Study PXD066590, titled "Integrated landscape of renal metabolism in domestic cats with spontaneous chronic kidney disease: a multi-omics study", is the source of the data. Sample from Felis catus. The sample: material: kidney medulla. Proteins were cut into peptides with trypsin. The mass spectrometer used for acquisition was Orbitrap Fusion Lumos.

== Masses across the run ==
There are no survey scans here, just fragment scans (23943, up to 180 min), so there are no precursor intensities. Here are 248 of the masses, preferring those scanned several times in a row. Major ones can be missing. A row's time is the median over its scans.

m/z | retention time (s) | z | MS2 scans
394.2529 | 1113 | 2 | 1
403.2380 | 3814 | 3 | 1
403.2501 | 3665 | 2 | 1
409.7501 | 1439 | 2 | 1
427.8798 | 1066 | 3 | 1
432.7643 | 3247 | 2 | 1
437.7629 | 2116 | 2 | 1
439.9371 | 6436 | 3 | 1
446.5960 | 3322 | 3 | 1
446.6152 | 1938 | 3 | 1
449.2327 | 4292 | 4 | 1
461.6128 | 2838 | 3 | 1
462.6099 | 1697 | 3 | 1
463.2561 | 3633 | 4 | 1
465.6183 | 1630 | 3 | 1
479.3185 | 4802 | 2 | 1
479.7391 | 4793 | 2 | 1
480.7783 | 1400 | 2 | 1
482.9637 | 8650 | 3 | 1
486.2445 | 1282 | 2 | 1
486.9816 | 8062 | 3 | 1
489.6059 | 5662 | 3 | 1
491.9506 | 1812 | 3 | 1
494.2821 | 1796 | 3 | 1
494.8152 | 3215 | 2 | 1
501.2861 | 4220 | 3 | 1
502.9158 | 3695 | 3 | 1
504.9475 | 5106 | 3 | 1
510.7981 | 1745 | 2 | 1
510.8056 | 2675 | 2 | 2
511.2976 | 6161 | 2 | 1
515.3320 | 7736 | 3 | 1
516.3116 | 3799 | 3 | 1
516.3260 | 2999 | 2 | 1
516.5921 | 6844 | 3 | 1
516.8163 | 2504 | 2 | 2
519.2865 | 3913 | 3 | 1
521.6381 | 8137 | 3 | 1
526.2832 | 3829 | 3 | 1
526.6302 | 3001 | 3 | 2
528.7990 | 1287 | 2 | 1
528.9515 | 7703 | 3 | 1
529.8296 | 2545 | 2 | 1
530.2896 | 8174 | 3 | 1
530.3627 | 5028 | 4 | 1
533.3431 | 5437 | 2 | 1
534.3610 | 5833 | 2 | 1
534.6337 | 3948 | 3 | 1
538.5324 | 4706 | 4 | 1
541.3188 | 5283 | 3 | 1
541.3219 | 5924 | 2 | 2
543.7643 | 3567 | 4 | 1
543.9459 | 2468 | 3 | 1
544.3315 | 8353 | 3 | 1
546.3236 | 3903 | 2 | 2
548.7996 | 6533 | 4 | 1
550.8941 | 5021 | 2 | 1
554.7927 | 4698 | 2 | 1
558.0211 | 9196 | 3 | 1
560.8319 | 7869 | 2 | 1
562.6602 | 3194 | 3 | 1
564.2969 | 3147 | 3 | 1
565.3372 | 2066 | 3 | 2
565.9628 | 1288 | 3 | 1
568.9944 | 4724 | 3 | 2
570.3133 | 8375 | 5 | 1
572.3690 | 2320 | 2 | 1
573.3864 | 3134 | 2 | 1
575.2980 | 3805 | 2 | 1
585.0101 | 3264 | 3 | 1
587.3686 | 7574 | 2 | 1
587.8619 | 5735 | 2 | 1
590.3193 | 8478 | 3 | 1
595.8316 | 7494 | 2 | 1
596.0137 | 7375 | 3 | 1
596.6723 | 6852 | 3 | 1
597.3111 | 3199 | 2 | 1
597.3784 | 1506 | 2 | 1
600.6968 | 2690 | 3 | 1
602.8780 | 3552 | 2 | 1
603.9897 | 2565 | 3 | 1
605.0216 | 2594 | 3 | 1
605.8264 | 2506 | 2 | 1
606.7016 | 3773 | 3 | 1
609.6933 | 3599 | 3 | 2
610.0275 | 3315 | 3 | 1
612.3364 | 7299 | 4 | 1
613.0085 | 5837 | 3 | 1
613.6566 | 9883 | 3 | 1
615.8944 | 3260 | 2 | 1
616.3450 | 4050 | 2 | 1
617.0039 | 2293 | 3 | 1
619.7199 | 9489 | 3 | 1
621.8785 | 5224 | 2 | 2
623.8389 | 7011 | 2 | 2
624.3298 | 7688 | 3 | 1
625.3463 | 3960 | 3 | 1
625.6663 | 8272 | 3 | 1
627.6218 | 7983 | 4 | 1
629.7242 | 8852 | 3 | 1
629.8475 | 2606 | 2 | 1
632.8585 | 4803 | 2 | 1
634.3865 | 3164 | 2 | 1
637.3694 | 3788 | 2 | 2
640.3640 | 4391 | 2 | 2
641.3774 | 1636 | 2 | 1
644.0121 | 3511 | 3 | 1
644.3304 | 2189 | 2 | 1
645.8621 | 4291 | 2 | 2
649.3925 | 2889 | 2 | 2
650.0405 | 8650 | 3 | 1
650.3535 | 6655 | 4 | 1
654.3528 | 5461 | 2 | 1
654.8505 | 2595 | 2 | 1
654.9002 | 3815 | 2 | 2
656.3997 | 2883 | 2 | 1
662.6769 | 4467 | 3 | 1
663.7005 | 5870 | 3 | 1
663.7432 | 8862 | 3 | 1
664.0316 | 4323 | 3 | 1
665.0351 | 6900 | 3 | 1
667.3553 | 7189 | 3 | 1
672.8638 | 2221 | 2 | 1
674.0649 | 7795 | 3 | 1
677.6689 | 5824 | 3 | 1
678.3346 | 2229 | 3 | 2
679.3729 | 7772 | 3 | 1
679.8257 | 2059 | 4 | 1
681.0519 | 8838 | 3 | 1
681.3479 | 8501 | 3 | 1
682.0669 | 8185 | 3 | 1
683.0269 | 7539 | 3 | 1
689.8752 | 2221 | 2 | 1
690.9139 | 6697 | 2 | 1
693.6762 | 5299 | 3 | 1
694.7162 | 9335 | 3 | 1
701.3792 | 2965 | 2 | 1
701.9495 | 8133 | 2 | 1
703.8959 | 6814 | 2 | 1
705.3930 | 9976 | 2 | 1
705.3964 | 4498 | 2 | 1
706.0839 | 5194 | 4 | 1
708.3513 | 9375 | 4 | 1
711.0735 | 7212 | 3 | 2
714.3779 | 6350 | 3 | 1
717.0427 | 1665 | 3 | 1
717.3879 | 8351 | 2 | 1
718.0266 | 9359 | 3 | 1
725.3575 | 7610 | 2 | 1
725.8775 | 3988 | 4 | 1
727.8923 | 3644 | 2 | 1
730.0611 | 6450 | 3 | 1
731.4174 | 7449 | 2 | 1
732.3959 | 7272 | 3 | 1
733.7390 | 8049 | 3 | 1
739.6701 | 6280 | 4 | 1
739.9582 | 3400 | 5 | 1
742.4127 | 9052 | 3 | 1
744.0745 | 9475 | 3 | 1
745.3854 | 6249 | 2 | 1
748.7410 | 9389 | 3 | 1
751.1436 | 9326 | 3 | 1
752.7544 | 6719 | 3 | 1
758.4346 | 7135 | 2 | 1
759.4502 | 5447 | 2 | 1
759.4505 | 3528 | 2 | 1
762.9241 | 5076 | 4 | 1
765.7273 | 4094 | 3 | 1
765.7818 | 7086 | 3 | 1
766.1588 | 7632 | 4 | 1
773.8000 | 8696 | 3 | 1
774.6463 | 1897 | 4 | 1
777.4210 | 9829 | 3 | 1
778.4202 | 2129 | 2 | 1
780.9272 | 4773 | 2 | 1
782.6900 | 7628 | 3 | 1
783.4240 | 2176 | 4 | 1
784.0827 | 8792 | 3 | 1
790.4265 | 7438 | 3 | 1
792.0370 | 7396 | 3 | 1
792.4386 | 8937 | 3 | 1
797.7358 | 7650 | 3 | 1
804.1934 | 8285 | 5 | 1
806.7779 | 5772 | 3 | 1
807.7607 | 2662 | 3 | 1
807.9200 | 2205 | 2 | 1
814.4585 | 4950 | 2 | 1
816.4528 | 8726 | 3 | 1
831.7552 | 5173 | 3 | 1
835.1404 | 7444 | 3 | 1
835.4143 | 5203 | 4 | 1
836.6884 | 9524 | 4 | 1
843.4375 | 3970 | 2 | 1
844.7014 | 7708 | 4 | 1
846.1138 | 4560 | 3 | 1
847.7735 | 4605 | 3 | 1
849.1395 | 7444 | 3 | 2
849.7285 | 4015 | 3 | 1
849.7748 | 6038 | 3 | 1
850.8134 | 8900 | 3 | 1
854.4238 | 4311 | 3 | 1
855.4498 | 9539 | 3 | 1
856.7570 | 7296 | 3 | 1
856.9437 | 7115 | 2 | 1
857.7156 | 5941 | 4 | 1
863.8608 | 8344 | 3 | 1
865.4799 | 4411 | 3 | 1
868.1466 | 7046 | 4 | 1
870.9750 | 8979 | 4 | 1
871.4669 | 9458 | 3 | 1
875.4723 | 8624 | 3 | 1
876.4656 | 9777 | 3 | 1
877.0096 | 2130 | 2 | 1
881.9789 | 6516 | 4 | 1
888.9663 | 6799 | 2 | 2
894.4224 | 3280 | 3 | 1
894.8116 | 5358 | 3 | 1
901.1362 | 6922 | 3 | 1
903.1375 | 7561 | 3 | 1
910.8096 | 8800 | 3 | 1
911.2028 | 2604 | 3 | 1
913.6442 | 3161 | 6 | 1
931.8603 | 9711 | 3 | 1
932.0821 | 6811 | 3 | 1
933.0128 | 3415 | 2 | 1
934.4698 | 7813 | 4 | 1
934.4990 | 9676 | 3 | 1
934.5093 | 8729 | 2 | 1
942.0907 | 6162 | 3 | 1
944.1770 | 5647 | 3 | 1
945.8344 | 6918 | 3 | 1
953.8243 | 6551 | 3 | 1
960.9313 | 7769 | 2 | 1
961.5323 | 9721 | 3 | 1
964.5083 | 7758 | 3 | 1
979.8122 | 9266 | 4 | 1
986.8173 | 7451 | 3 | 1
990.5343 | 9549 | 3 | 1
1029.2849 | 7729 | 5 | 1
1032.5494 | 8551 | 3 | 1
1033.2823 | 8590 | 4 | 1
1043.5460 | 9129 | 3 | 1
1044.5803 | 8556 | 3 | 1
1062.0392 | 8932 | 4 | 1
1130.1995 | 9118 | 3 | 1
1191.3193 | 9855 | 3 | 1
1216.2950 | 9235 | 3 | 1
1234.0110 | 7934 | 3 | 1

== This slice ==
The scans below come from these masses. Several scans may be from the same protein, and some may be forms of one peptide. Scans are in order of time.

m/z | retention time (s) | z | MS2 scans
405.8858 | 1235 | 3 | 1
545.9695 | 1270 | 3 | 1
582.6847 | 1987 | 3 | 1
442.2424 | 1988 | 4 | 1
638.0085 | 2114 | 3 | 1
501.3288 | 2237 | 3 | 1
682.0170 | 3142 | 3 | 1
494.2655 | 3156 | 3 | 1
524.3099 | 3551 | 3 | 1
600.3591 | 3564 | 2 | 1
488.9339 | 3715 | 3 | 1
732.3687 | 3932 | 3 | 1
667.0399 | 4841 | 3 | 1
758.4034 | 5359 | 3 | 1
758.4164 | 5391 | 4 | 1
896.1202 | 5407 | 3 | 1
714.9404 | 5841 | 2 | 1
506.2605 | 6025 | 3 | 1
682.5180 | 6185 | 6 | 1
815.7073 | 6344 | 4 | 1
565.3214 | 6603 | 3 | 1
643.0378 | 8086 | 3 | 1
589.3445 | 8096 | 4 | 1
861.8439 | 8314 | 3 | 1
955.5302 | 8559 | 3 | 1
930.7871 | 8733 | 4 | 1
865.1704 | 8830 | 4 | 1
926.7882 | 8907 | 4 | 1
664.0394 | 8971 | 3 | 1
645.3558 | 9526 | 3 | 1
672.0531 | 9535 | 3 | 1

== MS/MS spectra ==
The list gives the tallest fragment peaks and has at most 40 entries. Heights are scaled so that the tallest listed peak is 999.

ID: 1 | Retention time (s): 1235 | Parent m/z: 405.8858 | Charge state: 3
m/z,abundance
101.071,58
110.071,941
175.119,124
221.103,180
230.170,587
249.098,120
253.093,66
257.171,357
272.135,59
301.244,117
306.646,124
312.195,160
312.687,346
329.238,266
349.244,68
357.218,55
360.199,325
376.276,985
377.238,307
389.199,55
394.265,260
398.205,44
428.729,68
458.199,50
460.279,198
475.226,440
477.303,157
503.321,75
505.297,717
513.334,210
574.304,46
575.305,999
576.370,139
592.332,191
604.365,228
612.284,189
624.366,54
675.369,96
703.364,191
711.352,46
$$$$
Likeliest peptide: [TMT6plex]-FQVHDANR - very high, 99%
From: Pregnancy zone protein-like (PZP, A0ABI7YCX2)
Peak assignments:
110.07 → H immonium
505.30 → b2
230.17 → intact tag
475.23 → y4
360.20 → y3
377.24 → b1
604.37 → b3
612.28 → y5
477.30 → a2
576.37 → a3
306.65 → y5++
175.12 → y1
349.24 → a1
428.73 → b5++
253.09 → HD internal
272.14 → y2-NH3
101.07 → Q immonium
458.20 → y4-NH3
711.35 → y6

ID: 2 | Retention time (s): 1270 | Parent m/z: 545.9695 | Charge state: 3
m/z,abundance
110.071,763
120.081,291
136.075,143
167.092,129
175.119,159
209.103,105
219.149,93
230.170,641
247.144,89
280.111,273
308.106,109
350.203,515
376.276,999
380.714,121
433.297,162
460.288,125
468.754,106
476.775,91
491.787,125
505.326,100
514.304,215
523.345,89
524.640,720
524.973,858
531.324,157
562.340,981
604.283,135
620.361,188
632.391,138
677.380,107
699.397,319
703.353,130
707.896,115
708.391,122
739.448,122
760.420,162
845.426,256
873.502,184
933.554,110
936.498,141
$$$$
Likeliest peptide: FK[TMT6plex]DGM[Oxidation]LHGEK[TMT6plex] - very high, 99%
From: Beta-2-glycoprotein 1 (APOH, A0ABI7X0U0)
Peak assignments:
376.28 → y1
562.34 → y3
524.97 → parent-CH4SO+++ M+1
110.07 → H immonium
524.64 → parent-CH4SO+++
230.17 → intact tag
350.20 → y4++
699.40 → y4
120.08 → F immonium
620.36 → b3
873.50 → b6-CH4SO
760.42 → b5-CH4SO
677.38 → b4

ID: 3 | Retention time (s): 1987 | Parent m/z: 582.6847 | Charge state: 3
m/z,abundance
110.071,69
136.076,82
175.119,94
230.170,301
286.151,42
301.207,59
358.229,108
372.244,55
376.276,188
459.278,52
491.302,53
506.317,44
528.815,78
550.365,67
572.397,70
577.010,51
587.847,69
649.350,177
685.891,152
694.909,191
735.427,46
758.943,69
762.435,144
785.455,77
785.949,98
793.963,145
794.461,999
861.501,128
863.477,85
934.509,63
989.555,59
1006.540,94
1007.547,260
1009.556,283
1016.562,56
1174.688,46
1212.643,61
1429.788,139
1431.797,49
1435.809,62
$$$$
Likeliest peptide: [TMT6plex]-QTLYYK[TMT6plex]DK[TMT6plex] - very high, 99%
From: Beta-2-glycoprotein 1 (APOH, A0ABI7X0U0)
Peak assignments:
230.17 → intact tag
694.91 → y7++
376.28 → y1
685.89 → b7++
358.23 → b1
136.08 → Y immonium
587.85 → y5++
491.30 → y2
459.28 → b2
577.01 → parent-NH3+++
1174.69 → y5
735.43 → b4
506.32 → y4++

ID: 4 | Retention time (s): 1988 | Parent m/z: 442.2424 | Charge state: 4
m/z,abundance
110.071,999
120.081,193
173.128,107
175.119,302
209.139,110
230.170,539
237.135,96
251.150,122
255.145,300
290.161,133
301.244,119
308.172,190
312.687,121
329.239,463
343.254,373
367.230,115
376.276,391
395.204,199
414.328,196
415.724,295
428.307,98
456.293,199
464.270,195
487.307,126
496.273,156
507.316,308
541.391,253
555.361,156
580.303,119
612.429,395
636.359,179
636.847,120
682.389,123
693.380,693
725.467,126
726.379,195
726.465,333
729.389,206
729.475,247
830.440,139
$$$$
Likeliest peptide: SGIHVLSIEHGEMK[TMT6plex] - very high, 99%
From: Pregnancy zone protein-like (PZP, A0ABI7YCX2)
Peak assignments:
110.07 → H immonium
693.38 → y4
230.17 → intact tag
376.28 → y1
507.32 → y2
415.72 → y5++
395.20 → b4
308.17 → GIH internal
636.36 → y3
830.44 → y5
636.85 → y9++
580.30 → y8++

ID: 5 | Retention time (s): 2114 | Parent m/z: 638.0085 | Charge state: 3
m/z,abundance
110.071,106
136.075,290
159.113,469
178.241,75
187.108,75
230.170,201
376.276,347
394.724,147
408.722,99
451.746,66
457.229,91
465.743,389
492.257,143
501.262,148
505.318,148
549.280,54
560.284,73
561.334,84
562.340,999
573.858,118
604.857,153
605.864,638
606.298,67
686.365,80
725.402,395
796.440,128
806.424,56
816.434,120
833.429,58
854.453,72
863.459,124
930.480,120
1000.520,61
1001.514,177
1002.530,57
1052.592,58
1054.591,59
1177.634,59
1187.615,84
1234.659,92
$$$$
Likeliest peptide: SVPSVAHGGPLNAYGEK[TMT6plex] - very high, 99%
From: Pregnancy zone protein-like (PZP, A0ABI7YCX2)
Peak assignments:
562.34 → y3
159.11 → a2
725.40 → y4
376.28 → y1
136.08 → Y immonium
230.17 → intact tag
505.32 → y2
492.26 → PSVAH internal
796.44 → y5
863.46 → y15++
110.07 → H immonium
1234.66 → y10
1187.62 → b13
686.37 → y11++
187.11 → b2
854.45 → y15-H2O++
1177.63 → y9
1002.53 → b11
806.42 → y14-NH3++
549.28 → PSVAHG internal

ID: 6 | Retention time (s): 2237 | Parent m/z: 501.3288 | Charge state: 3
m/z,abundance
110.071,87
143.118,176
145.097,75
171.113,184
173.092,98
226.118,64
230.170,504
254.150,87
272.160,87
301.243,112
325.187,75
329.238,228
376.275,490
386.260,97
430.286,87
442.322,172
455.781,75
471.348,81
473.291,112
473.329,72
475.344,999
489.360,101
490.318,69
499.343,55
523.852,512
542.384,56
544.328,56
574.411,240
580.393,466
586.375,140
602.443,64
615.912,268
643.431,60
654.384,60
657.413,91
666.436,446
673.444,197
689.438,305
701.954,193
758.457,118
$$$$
Likeliest peptide: VATALK[TMT6plex]DVVK[TMT6plex] - very high, 99%
From: Protein disulfide-isomerase A6 (PDIA6, A0ABI7X3W3)
Peak assignments:
475.34 → y2
523.85 → y5++
230.17 → intact tag
376.28 → y1
580.39 → y6++
666.44 → y8++
689.44 → y4
615.91 → y7++
574.41 → y3
701.95 → y9++
171.11 → b2
143.12 → a2
586.38 → LK[TMT6plex]D internal
473.29 → K[TMT6plex]D internal
173.09 → AT internal
657.41 → ALK[TMT6plex]D internal
272.16 → b3
254.15 → b3-H2O
471.35 → LK[TMT6plex] internal
325.19 → b4-H2O
455.78 → b7-H2O++
145.10 → AT-CO internal
643.43 → TALK[TMT6plex] internal
542.38 → ALK[TMT6plex] internal

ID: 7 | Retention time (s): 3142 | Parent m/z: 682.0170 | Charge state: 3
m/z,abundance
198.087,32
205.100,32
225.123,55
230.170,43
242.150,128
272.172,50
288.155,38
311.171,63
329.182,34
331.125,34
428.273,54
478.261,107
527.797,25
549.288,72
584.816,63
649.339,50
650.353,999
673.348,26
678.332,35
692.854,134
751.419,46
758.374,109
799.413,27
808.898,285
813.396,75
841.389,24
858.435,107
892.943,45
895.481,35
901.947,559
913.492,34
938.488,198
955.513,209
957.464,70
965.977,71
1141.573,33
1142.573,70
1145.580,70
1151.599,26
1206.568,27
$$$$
Likeliest peptide: IQSVTMSENVPAMVERPR - very high, 99%
From: Pregnancy zone protein-like (PZP, A0ABI7YCX2)
Peak assignments:
901.95 → y16++
808.90 → y14++
955.51 → y8
938.49 → y8-NH3
692.85 → y12++
242.15 → b2
758.37 → y13++
478.26 → y8++
858.44 → y15++
965.98 → y17++
957.46 → y17-NH3++
584.82 → y10++
311.17 → b3-H2O
225.12 → b2-NH3
428.27 → y3
649.34 → y11++
272.17 → y2
892.94 → y16-H2O++
288.16 → SVT internal
329.18 → b3
331.13 → SEN internal
1151.60 → y10-NH3
527.80 → y9++

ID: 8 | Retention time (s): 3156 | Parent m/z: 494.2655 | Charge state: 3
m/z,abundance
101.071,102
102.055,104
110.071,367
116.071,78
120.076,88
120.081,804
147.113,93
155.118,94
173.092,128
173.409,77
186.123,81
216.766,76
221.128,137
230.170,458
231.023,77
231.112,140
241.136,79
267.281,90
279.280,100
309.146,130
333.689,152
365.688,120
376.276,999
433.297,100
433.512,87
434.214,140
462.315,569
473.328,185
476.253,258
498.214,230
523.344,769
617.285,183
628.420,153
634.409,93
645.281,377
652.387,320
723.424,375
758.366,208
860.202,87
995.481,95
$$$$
Likeliest peptide: M[Oxidation]VNHFIAEFK[TMT6plex] - very high, 98%
From: Heat shock protein family A (Hsp70) member 8 (HSPA8, A0ABI7YYV4)
Peak assignments:
376.28 → y1
120.08 → F immonium
523.34 → y2
230.17 → intact tag
645.28 → b5
723.42 → y4
110.07 → H immonium
652.39 → y3
498.21 → b4
758.37 → b6
617.29 → a5
434.21 → b4-CH4SO
102.06 → E immonium

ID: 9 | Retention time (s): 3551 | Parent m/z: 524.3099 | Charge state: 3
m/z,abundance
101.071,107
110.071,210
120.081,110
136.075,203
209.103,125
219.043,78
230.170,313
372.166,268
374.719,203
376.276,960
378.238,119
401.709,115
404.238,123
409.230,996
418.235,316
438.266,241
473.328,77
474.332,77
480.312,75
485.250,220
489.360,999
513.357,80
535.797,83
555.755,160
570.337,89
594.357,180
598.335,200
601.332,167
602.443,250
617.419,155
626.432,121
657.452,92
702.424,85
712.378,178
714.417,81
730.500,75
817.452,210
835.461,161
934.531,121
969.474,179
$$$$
Likeliest peptide: AHYILNEQILK[TMT6plex] - very high, 99%
From: Pregnancy zone protein-like (PZP, A0ABI7YCX2)
Peak assignments:
489.36 → y2
376.28 → y1
230.17 → intact tag
372.17 → b3
602.44 → y3
485.25 → b4
110.07 → H immonium
136.08 → Y immonium
598.34 → b5
969.47 → b8
712.38 → b6
209.10 → b2
101.07 → Q immonium
570.34 → a5
730.50 → y4

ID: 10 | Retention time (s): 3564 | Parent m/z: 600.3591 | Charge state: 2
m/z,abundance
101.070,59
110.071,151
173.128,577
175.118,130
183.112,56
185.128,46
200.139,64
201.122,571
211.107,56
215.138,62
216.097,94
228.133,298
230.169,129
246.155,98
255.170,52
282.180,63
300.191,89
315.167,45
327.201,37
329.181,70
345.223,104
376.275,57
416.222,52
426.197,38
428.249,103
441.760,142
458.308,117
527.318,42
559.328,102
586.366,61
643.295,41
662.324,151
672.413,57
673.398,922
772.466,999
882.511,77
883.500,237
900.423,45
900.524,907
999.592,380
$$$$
Likeliest peptide: SLVQVSQIVAR - very high, 99%
From: Carbonyl reductase [NADPH] 2-like (A0ABI7Y459)
Peak assignments:
772.47 → y7
673.40 → y6
900.52 → y8
173.13 → a2
201.12 → b2
999.59 → y9
228.13 → VQ internal
883.50 → y8-NH3
441.76 → y8-H2O++
175.12 → y1
458.31 → y4
345.22 → y3
428.25 → b4
246.16 → y2
216.10 → SQ internal
300.19 → b3
882.51 → y8-H2O
329.18 → SQI internal
200.14 → VQ-CO internal
282.18 → b3-H2O
586.37 → y5
101.07 → Q immonium
183.11 → b2-H2O
315.17 → QVS internal
527.32 → b5
327.20 → VQV internal

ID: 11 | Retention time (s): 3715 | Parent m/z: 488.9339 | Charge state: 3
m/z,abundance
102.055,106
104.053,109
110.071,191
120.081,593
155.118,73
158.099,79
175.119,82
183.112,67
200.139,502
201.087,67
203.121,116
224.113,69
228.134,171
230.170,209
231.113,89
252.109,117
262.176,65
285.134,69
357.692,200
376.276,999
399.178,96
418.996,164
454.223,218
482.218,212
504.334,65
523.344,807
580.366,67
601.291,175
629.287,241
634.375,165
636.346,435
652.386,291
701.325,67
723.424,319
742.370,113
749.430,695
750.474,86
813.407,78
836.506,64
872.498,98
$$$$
Compared with scan 8, the neutral mass is about 15.99 Da lighter. Shared peaks include scan 8's y1, y2, y3 and y4. Moved by the same mass: scan 8's b4 to 482.22, b5 to 629.29, b6 to 742.37.
Likeliest peptide: MVNHFIAEFK[TMT6plex] - very high, 99%
From: Heat shock protein family A (Hsp70) member 8 (HSPA8, A0ABI7YYV4)
Peak assignments:
376.28 → y1
523.34 → y2
120.08 → F immonium
723.42 → y4
652.39 → y3
629.29 → b5
454.22 → a4
482.22 → b4
230.17 → intact tag
110.07 → H immonium
601.29 → a5
634.38 → y3-H2O
252.11 → NH internal
203.12 → a2
742.37 → b6
104.05 → M immonium
102.06 → E immonium
399.18 → NHF internal
231.11 → b2
813.41 → b7
224.11 → NH-CO internal
285.13 → HF internal
201.09 → AE internal
262.18 → y2++
836.51 → y5

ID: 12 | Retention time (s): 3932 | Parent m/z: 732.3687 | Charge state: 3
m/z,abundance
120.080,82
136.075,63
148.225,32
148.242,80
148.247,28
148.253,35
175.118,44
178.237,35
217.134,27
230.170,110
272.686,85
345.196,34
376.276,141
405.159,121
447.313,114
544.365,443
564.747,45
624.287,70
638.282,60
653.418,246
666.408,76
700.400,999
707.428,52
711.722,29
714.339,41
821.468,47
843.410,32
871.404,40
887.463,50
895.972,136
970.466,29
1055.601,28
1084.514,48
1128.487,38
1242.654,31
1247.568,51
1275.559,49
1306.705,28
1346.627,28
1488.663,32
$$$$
Likeliest peptide: C[Carbamidomethyl]PFPSRPDNGFVNYPAK[TMT6plex] - very high, 99%
From: Beta-2-glycoprotein 1 (APOH, A0ABI7X0U0)
Peak assignments:
544.37 → y3
376.28 → y1
895.97 → y14++
405.16 → b3
447.31 → y2
230.17 → intact tag
272.69 → y3++
120.08 → F immonium
136.08 → Y immonium
638.28 → b11++
707.43 → y4
1247.57 → a11
887.46 → y14-NH3++
1275.56 → b11
821.47 → y5
564.75 → b10++
1128.49 → b10
1488.66 → b13

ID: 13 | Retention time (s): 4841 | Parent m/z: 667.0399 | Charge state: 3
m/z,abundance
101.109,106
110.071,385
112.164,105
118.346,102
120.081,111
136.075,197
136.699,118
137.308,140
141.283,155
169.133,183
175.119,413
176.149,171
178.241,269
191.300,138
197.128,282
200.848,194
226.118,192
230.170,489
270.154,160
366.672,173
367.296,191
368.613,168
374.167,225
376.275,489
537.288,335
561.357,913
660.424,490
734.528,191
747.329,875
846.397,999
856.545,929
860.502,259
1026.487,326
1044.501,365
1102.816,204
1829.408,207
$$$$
Likeliest peptide: [TMT6plex]-C[Carbamidomethyl]NNEVPTVPVVGQK[TMT6plex] - very high, 99%
From: Pregnancy zone protein-like (PZP, A0ABI7YCX2)
Peak assignments:
846.40 → b5
856.55 → y6
561.36 → y3
747.33 → b4
660.42 → y4
230.17 → intact tag
376.28 → y1
1044.50 → b7
1026.49 → b7-H2O
197.13 → VP internal
169.13 → VP-CO internal

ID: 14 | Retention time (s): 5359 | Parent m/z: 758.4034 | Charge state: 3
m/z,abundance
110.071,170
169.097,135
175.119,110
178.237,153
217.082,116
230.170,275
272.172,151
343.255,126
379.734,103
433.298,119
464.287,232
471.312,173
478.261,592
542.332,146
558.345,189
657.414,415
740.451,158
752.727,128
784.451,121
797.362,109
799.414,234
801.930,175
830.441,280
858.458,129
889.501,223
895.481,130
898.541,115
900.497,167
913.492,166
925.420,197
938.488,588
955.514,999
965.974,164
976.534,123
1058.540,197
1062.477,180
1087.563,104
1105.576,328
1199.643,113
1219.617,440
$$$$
Relative to scan 7, this peptide measures about 229.16 Da heavier. Shared peaks include that scan's y2, y8, y8++ and y17++. Shifted by that mass: that scan's b2 to 471.31, b3 to 558.35.
Likeliest peptide: [TMT6plex]-IQSVTMSENVPAMVERPR - very high, 99%
From: Pregnancy zone protein-like (PZP, A0ABI7YCX2)
Peak assignments:
955.51 → y8
478.26 → y8++
938.49 → y8-NH3
1219.62 → b9
657.41 → b4
1105.58 → b8
230.17 → intact tag
889.50 → b6
558.35 → b3
471.31 → b2
965.97 → y17++
740.45 → b5-H2O
272.17 → y2
169.10 → PA internal
858.46 → y7
752.73 → parent-NH3+++
343.26 → b1
976.53 → b7
217.08 → SE internal
175.12 → y1
1087.56 → b8-H2O

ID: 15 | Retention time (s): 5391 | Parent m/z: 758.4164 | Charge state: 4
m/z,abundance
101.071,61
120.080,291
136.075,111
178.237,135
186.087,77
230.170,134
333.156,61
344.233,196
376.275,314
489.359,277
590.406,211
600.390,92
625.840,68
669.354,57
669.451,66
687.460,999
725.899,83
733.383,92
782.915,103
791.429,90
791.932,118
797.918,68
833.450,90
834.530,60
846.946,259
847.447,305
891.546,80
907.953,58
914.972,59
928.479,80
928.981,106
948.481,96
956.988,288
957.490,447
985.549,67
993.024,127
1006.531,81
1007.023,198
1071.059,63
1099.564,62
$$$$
Likeliest peptide: VGAVDADK[TMT6plex]HQSLGGQYGVQGFPTIK[TMT6plex] - very high, 99%
From: Protein disulfide-isomerase A6 (PDIA6, A0ABI7X3W3)
Peak assignments:
687.46 → y4
957.49 → b17++ M+1
376.28 → y1
847.45 → b15++ M+1
120.08 → F immonium
956.99 → b17++
489.36 → y2
846.95 → b15++
590.41 → y3
344.23 → y4++
230.17 → intact tag
136.08 → Y immonium
928.98 → b16++ M+1
782.92 → b14++
948.48 → b17-NH3++
725.90 → b12++
1006.53 → b18++
891.55 → y6
928.48 → b16++
186.09 → GQ internal
625.84 → b10++
985.55 → b8
669.45 → y4-H2O
333.16 → QGF internal
101.07 → Q immonium
834.53 → y5
669.35 → b11++

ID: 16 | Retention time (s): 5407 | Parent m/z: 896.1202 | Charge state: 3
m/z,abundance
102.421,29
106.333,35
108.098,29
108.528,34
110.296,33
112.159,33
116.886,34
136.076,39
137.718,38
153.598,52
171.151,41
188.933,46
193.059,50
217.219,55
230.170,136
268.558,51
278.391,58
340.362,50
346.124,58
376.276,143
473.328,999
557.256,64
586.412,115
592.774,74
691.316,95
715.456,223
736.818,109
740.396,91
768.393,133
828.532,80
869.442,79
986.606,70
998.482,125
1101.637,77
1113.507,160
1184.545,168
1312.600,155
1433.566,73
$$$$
Likeliest peptide: K[TMT6plex]C[Carbamidomethyl]SYTEDAQC[Carbamidomethyl]IDGTIEIPK[TMT6plex] - very high, 98%
From: Beta-2-glycoprotein 1 (APOH, A0ABI7X0U0)
Peak assignments:
473.33 → y2
715.46 → y4
1184.55 → b8
1113.51 → b7
1312.60 → b9
376.28 → y1
230.17 → intact tag
768.39 → b4
998.48 → b6
586.41 → y3
736.82 → b10++
740.40 → a4
828.53 → y5
869.44 → b5
1101.64 → y8
592.77 → b8++
986.61 → y7
557.26 → b7++
346.12 → TED internal
136.08 → Y immonium

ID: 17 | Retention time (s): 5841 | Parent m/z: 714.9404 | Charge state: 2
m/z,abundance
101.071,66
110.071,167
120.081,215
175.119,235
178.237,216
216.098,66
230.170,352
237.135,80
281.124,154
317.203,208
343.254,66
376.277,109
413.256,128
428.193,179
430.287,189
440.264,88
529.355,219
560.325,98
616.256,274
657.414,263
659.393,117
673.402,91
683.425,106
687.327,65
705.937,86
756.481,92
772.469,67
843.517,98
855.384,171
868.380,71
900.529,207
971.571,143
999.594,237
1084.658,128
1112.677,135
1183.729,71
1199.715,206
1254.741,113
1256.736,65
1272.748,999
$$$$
Compared with scan 10, the neutral mass is about 229.16 Da heavier. Recurring here: that scan's y1, y6, y7, y8 and y9. Moved by the same mass: scan 10's b2 to 430.29, b3 to 529.36, b4 to 657.41, b5 to 756.48.
Likeliest peptide: [TMT6plex]-SLVQVSQIVAR - very high, 99%
From: Carbonyl reductase [NADPH] 2-like (A0ABI7Y459)
Peak assignments:
230.17 → intact tag
657.41 → b4
999.59 → y9
175.12 → y1
529.36 → b3
317.20 → b1
900.53 → y8
430.29 → b2
971.57 → b7
1112.68 → y10
1084.66 → b8
843.52 → b6
756.48 → b5
673.40 → y6
705.94 → parent-H2O++
1183.73 → b9
772.47 → y7
101.07 → Q immonium

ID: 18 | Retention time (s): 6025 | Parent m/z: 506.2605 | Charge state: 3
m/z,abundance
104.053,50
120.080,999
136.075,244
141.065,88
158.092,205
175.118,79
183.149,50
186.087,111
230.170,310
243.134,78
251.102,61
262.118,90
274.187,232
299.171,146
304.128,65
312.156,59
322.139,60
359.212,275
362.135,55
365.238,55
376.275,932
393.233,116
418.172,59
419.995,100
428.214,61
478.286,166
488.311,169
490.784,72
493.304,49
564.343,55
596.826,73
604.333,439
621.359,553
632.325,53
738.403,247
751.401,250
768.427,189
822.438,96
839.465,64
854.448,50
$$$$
Likeliest peptide: NALESYAFNMK[TMT6plex] - very high, 99%
From: Heat shock protein family A (Hsp70) member 1B (LOC105260573, A0ABI7Y0D6)
Peak assignments:
120.08 → F immonium
376.28 → y1
621.36 → y3
604.33 → y3-NH3
230.17 → intact tag
751.40 → y4-NH3
136.08 → Y immonium
158.09 → a2
768.43 → y4
299.17 → b3
186.09 → b2
822.44 → y5-NH3
262.12 → FN internal
243.13 → LE internal
304.13 → SYA-H2O internal
839.47 → y5
251.10 → SY internal
428.21 → b4
322.14 → SYA internal
104.05 → M immonium

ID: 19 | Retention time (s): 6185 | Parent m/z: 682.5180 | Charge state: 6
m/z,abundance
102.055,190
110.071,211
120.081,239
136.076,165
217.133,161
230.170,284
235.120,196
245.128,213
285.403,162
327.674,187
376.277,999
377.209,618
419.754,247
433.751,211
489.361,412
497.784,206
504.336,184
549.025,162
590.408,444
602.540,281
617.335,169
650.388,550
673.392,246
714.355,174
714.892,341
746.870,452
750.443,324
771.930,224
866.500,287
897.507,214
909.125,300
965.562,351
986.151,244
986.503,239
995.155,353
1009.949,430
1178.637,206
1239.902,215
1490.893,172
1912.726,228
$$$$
Likeliest peptide: [TMT6plex]-GHTEVIVPHLTESYNSHRDPPEEEIPFC[Carbamidomethyl]TLK[TMT6plex] - high, 90%
From: Ubiquitin-activating enzyme E1 C-terminal domain-containing protein (UBA6, A0ABI7XLC8)
Peak assignments:
376.28 → y1
377.21 → b5++
590.41 → y3
489.36 → y2
995.16 → b24+++
965.56 → b7
750.44 → y4
909.13 → b22+++
866.50 → b6
230.17 → intact tag
120.08 → F immonium
771.93 → b12++
897.51 → y5
245.13 → PF internal
110.07 → H immonium
433.75 → b6++
497.78 → y6++
235.12 → PH internal
102.06 → E immonium
327.67 → b4++
136.08 → Y immonium
217.13 → PF-CO internal

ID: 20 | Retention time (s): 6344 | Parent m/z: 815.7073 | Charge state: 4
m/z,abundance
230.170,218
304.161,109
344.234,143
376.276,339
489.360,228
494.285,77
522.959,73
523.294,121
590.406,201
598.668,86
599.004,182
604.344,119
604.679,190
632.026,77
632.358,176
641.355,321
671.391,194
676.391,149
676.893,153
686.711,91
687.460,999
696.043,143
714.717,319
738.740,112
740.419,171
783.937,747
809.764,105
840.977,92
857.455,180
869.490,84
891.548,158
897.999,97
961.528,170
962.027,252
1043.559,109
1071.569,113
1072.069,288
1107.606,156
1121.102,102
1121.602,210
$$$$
Against scan 15, this peptide measures about 229.16 Da heavier. Shared peaks include scan 15's y1, y2, y3, y4, y4++ and y6. Moved by the same mass, divided by the ion's charge: that scan's b10++ to 740.42, b11++ to 783.94, b15++ to 961.53, b17++ to 1071.57, b18++ to 1121.10.
Likeliest peptide: [TMT6plex]-VGAVDADK[TMT6plex]HQSLGGQYGVQGFPTIK[TMT6plex] - very high, 99%
From: Protein disulfide-isomerase A6 (PDIA6, A0ABI7X3W3)
Peak assignments:
687.46 → y4
783.94 → b11++
376.28 → y1
641.36 → b15+++
714.72 → b17+++
962.03 → b15++ M+1
489.36 → y2
230.17 → intact tag
1121.60 → b18++ M+1
590.41 → y3
671.39 → b5
599.00 → b14+++ M+1
857.46 → b7
740.42 → b10++
961.53 → b15++
891.55 → y6
676.89 → b9++ M+1
676.39 → b9++
344.23 → y4++
523.29 → b11+++ M+1
1071.57 → b17++
1121.10 → b18++
598.67 → b14+++
522.96 → b11+++

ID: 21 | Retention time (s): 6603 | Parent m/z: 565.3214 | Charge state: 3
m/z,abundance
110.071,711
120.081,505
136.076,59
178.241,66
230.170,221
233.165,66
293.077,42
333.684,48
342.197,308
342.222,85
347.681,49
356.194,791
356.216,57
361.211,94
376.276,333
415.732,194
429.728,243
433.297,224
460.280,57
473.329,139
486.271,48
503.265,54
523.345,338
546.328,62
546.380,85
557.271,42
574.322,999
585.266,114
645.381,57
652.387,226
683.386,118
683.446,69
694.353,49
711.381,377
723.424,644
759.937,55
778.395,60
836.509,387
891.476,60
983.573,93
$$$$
Against scan 11, the neutral mass is about 229.16 Da heavier. Shared peaks include scan 11's y1, y2, y3, y4 and y5. Shifted by that mass: that scan's b2 to 460.28, b4 to 711.38.
Likeliest peptide: [TMT6plex]-MVNHFIAEFK[TMT6plex] - very high, 99%
From: Heat shock protein family A (Hsp70) member 8 (HSPA8, A0ABI7YYV4)
Peak assignments:
574.32 → b3
356.19 → b4++
110.07 → H immonium
723.42 → y4
120.08 → F immonium
836.51 → y5
711.38 → b4
523.35 → y2
376.28 → y1
429.73 → b5++
652.39 → y3
230.17 → intact tag
683.39 → a4
361.21 → b1
983.57 → y6
546.33 → a3
460.28 → b2
694.35 → b4-NH3
347.68 → b4-NH3++
486.27 → b6++

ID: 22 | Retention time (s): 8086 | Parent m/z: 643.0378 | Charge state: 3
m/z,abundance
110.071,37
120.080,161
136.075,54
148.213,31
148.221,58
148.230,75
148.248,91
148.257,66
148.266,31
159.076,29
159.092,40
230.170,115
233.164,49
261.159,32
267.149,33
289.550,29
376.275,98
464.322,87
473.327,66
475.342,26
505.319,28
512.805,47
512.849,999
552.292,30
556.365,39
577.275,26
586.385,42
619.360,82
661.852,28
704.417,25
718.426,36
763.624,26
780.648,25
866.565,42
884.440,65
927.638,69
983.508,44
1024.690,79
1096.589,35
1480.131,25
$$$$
Likeliest peptide: HGLPFFGQVLLVNEK[TMT6plex] - very high, 99%
From: Pregnancy zone protein-like (PZP, A0ABI7YCX2)
Peak assignments:
120.08 → F immonium
230.17 → intact tag
376.28 → y1
619.36 → y3
884.44 → b8
983.51 → b9
110.07 → H immonium
718.43 → y4
1096.59 → b10
552.29 → b5
505.32 → y2
577.28 → PFFGQ internal

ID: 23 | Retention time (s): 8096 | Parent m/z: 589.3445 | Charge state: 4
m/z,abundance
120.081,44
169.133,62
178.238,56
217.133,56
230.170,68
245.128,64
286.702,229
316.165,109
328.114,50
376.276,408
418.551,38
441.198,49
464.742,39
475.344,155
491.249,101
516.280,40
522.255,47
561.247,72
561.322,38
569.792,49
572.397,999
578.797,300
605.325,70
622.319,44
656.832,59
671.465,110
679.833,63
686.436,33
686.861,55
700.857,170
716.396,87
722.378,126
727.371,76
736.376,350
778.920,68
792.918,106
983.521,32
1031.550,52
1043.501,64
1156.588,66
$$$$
Likeliest peptide: TC[Carbamidomethyl]PK[TMT6plex]PDDLPFAIVVPVK[TMT6plex] - very high, 99%
From: Beta-2-glycoprotein 1 (APOH, A0ABI7X0U0)
Peak assignments:
572.40 → y3
376.28 → y1
736.38 → b11++
578.80 → b8++
286.70 → y3++
700.86 → b10++
475.34 → y2
671.47 → y4
316.17 → PFA internal
792.92 → b12++
716.40 → b4
727.37 → b11-H2O++
230.17 → intact tag
1156.59 → b8
245.13 → PF internal
1043.50 → b7
217.13 → PF-CO internal
328.11 → PDD internal
441.20 → PDDL internal
569.79 → b8-H2O++
522.26 → b7++
120.08 → F immonium
464.74 → b6++

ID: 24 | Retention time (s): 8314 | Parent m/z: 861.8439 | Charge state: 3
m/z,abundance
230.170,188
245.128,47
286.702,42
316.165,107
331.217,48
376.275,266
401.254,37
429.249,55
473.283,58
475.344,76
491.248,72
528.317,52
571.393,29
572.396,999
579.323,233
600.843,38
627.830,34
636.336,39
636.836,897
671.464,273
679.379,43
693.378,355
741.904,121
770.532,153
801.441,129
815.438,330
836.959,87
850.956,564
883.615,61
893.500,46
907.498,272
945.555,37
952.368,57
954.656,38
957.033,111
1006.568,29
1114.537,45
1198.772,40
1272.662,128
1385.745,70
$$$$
Compared with scan 23, this peptide measures about 229.16 Da heavier. Recurring here: that scan's y1, y2, y3, y3++ and y4. Shifted by that mass, divided by the ion's charge: scan 23's b4 to 945.56, b6++ to 579.32, b7 to 1272.66, b7++ to 636.84, b8 to 1385.75.
Likeliest peptide: [TMT6plex]-TC[Carbamidomethyl]PK[TMT6plex]PDDLPFAIVVPVK[TMT6plex] - very high, 99%
From: Beta-2-glycoprotein 1 (APOH, A0ABI7X0U0)
Peak assignments:
572.40 → y3
636.84 → b7++
850.96 → b11++
693.38 → b8++
815.44 → b10++
671.46 → y4
907.50 → b12++
376.28 → y1
579.32 → b6++
230.17 → intact tag
770.53 → y5
1272.66 → b7
741.90 → b9++
957.03 → b13++
316.17 → PFA internal
475.34 → y2
491.25 → b2
1385.75 → b8
883.62 → y6
473.28 → b4++
429.25 → LPFA internal
528.32 → PFAIV internal
331.22 → b1
245.13 → PF internal
286.70 → y3++
1198.77 → y9
954.66 → y7
945.56 → b4
627.83 → b7-H2O++
1006.57 → b14++

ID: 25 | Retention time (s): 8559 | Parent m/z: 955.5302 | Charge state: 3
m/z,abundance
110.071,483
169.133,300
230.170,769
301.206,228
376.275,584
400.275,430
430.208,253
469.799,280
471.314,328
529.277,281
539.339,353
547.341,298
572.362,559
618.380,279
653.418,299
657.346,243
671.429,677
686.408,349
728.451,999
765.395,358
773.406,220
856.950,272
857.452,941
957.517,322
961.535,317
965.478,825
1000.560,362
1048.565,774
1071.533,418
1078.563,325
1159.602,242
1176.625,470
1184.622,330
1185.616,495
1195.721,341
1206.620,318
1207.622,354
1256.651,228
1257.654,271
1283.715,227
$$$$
Likeliest peptide: [TMT6plex]-AVATVGPISVAIDAGHQSFQFYK[TMT6plex] - very high, 99%
From: Cathepsin L1 (LOC101086605, A0ABI7WP54)
Peak assignments:
728.45 → b6
1048.57 → y6
230.17 → intact tag
671.43 → b5
376.28 → y1
572.36 → b4
110.07 → H immonium
1176.63 → y7
400.28 → b2
539.34 → y2
686.41 → y3
1195.72 → b11
471.31 → b3
961.54 → y5
653.42 → b5-H2O
657.35 → y8++
1159.60 → y7-NH3
301.21 → b1

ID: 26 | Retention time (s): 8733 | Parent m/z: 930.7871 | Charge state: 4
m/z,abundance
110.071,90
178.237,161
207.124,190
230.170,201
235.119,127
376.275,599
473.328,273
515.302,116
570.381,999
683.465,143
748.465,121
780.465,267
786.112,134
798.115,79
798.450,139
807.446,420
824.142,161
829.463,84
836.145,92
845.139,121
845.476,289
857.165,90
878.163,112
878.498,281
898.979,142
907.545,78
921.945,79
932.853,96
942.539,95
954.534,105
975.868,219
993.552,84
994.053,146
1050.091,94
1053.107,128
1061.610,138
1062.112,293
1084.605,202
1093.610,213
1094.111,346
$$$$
Likeliest peptide: [TMT6plex]-AVDQSVLLM[Oxidation]K[TMT6plex]PEAELSPHLVYELLPPK[TMT6plex] - very high, 99%
From: Pregnancy zone protein-like (PZP, A0ABI7YCX2)
Peak assignments:
570.38 → y3
376.28 → y1
807.45 → b18+++
1094.11 → b16++ M+1
845.48 → b19+++ M+1
878.50 → b20+++ M+1
473.33 → y2
780.47 → b10++
1093.61 → b16++
1084.61 → b16-H2O++
230.17 → intact tag
207.12 → PH-CO internal
994.05 → b14++ M+1
683.47 → y4
235.12 → PH internal
845.14 → b19+++
515.30 → b3
878.16 → b20+++
942.54 → b7
1050.09 → b15++
110.07 → H immonium
829.46 → b6
993.55 → b14++

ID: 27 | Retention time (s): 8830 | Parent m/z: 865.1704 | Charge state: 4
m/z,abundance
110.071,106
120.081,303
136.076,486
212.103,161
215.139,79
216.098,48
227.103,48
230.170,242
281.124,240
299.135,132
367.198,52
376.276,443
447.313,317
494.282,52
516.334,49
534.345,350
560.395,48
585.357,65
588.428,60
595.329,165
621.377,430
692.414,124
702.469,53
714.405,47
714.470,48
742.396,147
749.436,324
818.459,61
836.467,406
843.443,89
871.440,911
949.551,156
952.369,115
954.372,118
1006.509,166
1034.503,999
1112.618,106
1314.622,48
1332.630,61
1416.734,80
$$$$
Likeliest peptide: [TMT6plex]-YTTFEYPNSISFSC[Carbamidomethyl]NTGFYLSGASSAK[TMT6plex] - very high, 99%
From: Beta-2-glycoprotein 1 (APOH, A0ABI7X0U0)
Peak assignments:
1034.50 → b6
871.44 → b5
136.08 → Y immonium
376.28 → y1
621.38 → y4
836.47 → y7
534.35 → y3
749.44 → y6
447.31 → y2
120.08 → F immonium
230.17 → intact tag
281.12 → PNS-H2O internal
1006.51 → a6
595.33 → b3
212.10 → PN internal
949.55 → y8
742.40 → b4
299.14 → PNS internal
692.41 → y5
1112.62 → y9
843.44 → a5
1332.63 → b9
818.46 → y7-H2O
494.28 → b2
516.33 → y3-H2O
216.10 → NT internal
1314.62 → b9-H2O
714.41 → a4

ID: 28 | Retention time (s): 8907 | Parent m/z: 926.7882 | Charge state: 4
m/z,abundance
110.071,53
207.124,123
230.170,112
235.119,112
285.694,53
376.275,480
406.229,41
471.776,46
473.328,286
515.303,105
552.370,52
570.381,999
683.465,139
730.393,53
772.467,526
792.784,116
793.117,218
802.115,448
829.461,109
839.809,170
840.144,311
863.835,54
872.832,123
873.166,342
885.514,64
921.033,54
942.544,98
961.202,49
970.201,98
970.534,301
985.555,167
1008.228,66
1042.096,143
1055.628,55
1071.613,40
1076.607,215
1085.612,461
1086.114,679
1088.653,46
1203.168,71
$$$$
Against scan 26, this peptide measures about 16.00 Da lighter. Shared peaks include scan 26's b3, b6, b7, y1, y2, y3 and y4. Moved by the same mass, divided by the ion's charge: scan 26's b10++ to 772.47, b14++ to 985.56, b15++ to 1042.10, b16++ to 1085.61, b18+++ to 802.12.
Likeliest peptide: [TMT6plex]-AVDQSVLLMK[TMT6plex]PEAELSPHLVYELLPPK[TMT6plex] - very high, 99%
From: Pregnancy zone protein-like (PZP, A0ABI7YCX2)
Peak assignments:
570.38 → y3
1086.11 → b16++ M+1
772.47 → b10++
376.28 → y1
1085.61 → b16++
802.12 → b18+++
873.17 → b20+++ M+1
840.14 → b19+++ M+1
970.53 → b22+++ M+1
473.33 → y2
1076.61 → b16-H2O++
839.81 → b19+++
985.56 → b14++
1042.10 → b15++
683.47 → y4
207.12 → PH-CO internal
872.83 → b20+++
230.17 → intact tag
235.12 → PH internal
829.46 → b6
515.30 → b3
942.54 → b7
970.20 → b22+++
885.51 → b12++
1055.63 → b8
921.03 → b13++
285.69 → y3++
730.39 → b5
110.07 → H immonium
552.37 → y3-H2O
1088.65 → y7

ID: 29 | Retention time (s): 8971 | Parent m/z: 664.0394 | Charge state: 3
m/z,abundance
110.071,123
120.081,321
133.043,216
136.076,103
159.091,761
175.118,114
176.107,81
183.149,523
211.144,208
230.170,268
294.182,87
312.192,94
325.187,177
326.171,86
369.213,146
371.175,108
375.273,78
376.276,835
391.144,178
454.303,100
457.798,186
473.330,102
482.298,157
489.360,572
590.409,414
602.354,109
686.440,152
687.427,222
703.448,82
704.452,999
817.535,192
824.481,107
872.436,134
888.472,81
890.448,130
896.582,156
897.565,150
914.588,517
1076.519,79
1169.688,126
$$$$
Likeliest peptide: FTC[Carbamidomethyl]PLTGIWPINTLK[TMT6plex] - very high, 99%
From: Beta-2-glycoprotein 1 (APOH, A0ABI7X0U0)
Peak assignments:
704.45 → y4
376.28 → y1
159.09 → W immonium
489.36 → y2
183.15 → PL-CO internal
914.59 → y6
590.41 → y3
120.08 → F immonium
230.17 → intact tag
687.43 → y4-NH3
133.04 → C(cam) immonium
211.14 → PL internal
817.54 → y5
457.80 → y6++
391.14 → b3-H2O
325.19 → PIN internal
482.30 → PLTGI internal
896.58 → y6-H2O
686.44 → y4-H2O
897.57 → y6-NH3
369.21 → PLTG internal
872.44 → b8-H2O
890.45 → b8
371.18 → C[Carbamidomethyl]PL internal
312.19 → PLT internal
294.18 → PLT-H2O internal
1076.52 → b9

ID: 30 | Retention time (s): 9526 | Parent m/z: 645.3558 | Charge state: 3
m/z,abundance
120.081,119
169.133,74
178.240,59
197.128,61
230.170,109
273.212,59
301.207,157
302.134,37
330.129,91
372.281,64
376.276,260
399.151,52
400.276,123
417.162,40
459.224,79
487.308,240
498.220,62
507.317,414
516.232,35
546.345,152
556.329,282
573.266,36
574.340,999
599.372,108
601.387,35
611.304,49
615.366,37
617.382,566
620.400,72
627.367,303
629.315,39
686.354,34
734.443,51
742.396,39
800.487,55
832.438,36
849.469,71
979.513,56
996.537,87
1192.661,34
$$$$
Likeliest peptide: ISVDDVLPVFDNLMK[TMT6plex] - very high, 99%
From: Cathepsin D (A0ABI7W5T3)
Peak assignments:
507.32 → y2
376.28 → y1
120.08 → F immonium
230.17 → intact tag
330.13 → VDD internal
996.54 → y6
459.22 → PVFD internal
620.40 → y3
849.47 → y5
979.51 → y6-NH3
734.44 → y4
611.30 → b6-H2O
417.16 → SVDD internal
629.32 → b6
742.40 → b7
302.13 → SVD internal
573.27 → PVFDN internal
832.44 → y5-NH3
686.35 → PVFDNL internal
1192.66 → y8

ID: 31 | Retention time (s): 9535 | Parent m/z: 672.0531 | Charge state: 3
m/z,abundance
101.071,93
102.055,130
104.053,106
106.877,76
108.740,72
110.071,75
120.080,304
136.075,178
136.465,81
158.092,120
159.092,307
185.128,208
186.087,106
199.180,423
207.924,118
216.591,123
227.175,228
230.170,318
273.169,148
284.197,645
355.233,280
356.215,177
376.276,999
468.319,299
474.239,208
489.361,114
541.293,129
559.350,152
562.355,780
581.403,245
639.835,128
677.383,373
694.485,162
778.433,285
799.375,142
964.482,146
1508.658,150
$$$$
Likeliest peptide: ILGILALIDQGETDWK[TMT6plex] - very high, 98%
From: inorganic diphosphatase (PPA2, A0ABI7ZF46)
Peak assignments:
376.28 → y1
562.36 → y2
284.20 → b3
199.18 → a2
677.38 → y3
230.17 → intact tag
159.09 → W immonium
778.43 → y4
355.23 → GILA internal
581.40 → b6
227.18 → b2
474.24 → y6-NH3++
185.13 → LA internal
694.49 → b7
273.17 → y2-NH3++
102.06 → E immonium
158.09 → QG-CO internal
186.09 → QG internal
101.07 → Q immonium

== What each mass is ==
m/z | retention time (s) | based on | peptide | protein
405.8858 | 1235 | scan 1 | [TMT6plex]-FQVHDANR | PZP
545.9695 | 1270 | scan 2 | FK[TMT6plex]DGM[Oxidation]LHGEK[TMT6plex] | APOH
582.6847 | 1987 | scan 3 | [TMT6plex]-QTLYYK[TMT6plex]DK[TMT6plex] | APOH
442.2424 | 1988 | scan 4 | SGIHVLSIEHGEMK[TMT6plex] | PZP
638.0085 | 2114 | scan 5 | SVPSVAHGGPLNAYGEK[TMT6plex] | PZP
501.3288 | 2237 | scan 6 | VATALK[TMT6plex]DVVK[TMT6plex] | PDIA6
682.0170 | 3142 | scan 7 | IQSVTMSENVPAMVERPR | PZP
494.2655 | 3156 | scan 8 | M[Oxidation]VNHFIAEFK[TMT6plex] | HSPA8
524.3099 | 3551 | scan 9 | AHYILNEQILK[TMT6plex] | PZP
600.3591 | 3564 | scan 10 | SLVQVSQIVAR | Carbonyl reductase [NADPH] 2-like (A0ABI7Y459)
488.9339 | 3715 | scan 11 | MVNHFIAEFK[TMT6plex] | HSPA8
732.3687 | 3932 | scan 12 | C[Carbamidomethyl]PFPSRPDNGFVNYPAK[TMT6plex] | APOH
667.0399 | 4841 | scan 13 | [TMT6plex]-C[Carbamidomethyl]NNEVPTVPVVGQK[TMT6plex] | PZP
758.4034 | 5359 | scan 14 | [TMT6plex]-IQSVTMSENVPAMVERPR | PZP
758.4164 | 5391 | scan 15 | VGAVDADK[TMT6plex]HQSLGGQYGVQGFPTIK[TMT6plex] | PDIA6
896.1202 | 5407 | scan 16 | K[TMT6plex]C[Carbamidomethyl]SYTEDAQC[Carbamidomethyl]IDGTIEIPK[TMT6plex] | APOH
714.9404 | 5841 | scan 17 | [TMT6plex]-SLVQVSQIVAR | Carbonyl reductase [NADPH] 2-like (A0ABI7Y459)
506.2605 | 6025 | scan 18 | NALESYAFNMK[TMT6plex] | Heat shock protein family A (Hsp70) member 1B (A0ABI7Y0D6)
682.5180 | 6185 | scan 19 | [TMT6plex]-GHTEVIVPHLTESYNSHRDPPEEEIPFC[Carbamidomethyl]TLK[TMT6plex] | UBA6
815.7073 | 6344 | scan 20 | [TMT6plex]-VGAVDADK[TMT6plex]HQSLGGQYGVQGFPTIK[TMT6plex] | PDIA6
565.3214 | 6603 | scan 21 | [TMT6plex]-MVNHFIAEFK[TMT6plex] | HSPA8
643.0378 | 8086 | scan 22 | HGLPFFGQVLLVNEK[TMT6plex] | PZP
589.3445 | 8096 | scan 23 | TC[Carbamidomethyl]PK[TMT6plex]PDDLPFAIVVPVK[TMT6plex] | APOH
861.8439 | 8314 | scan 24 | [TMT6plex]-TC[Carbamidomethyl]PK[TMT6plex]PDDLPFAIVVPVK[TMT6plex] | APOH
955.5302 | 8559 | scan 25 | [TMT6plex]-AVATVGPISVAIDAGHQSFQFYK[TMT6plex] | Cathepsin L1 (A0ABI7WP54)
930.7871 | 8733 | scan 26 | [TMT6plex]-AVDQSVLLM[Oxidation]K[TMT6plex]PEAELSPHLVYELLPPK[TMT6plex] | PZP
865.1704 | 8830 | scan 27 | [TMT6plex]-YTTFEYPNSISFSC[Carbamidomethyl]NTGFYLSGASSAK[TMT6plex] | APOH
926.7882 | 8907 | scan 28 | [TMT6plex]-AVDQSVLLMK[TMT6plex]PEAELSPHLVYELLPPK[TMT6plex] | PZP
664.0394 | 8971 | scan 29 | FTC[Carbamidomethyl]PLTGIWPINTLK[TMT6plex] | APOH
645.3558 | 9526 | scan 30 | ISVDDVLPVFDNLMK[TMT6plex] | Cathepsin D (A0ABI7W5T3)
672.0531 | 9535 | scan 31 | ILGILALIDQGETDWK[TMT6plex] | PPA2

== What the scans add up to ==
- Scans 1, 4, 5, 7, 9, 13, 14, 22, 26 and 28: 8 peptides of Pregnancy zone protein-like (PZP, A0ABI7YCX2). These scans cover residues 359-373, 476-486, 506-519, 597-640, 717-734, 890-903 and 1298-1305 of its 1485 residues.
- Scans 2, 3, 12, 16, 23, 24, 27 and 29: 7 peptides of Beta-2-glycoprotein 1 (APOH, A0ABI7X0U0). These scans cover residues 22-38, 64-78, 97-123, 205-229, 286-295 and 306-324 of its 345 residues.
- Scans 6, 15 and 20: 2 peptides of Protein disulfide-isomerase A6 (PDIA6, A0ABI7X3W3). These scans cover residues 68-102 of its 440 residues.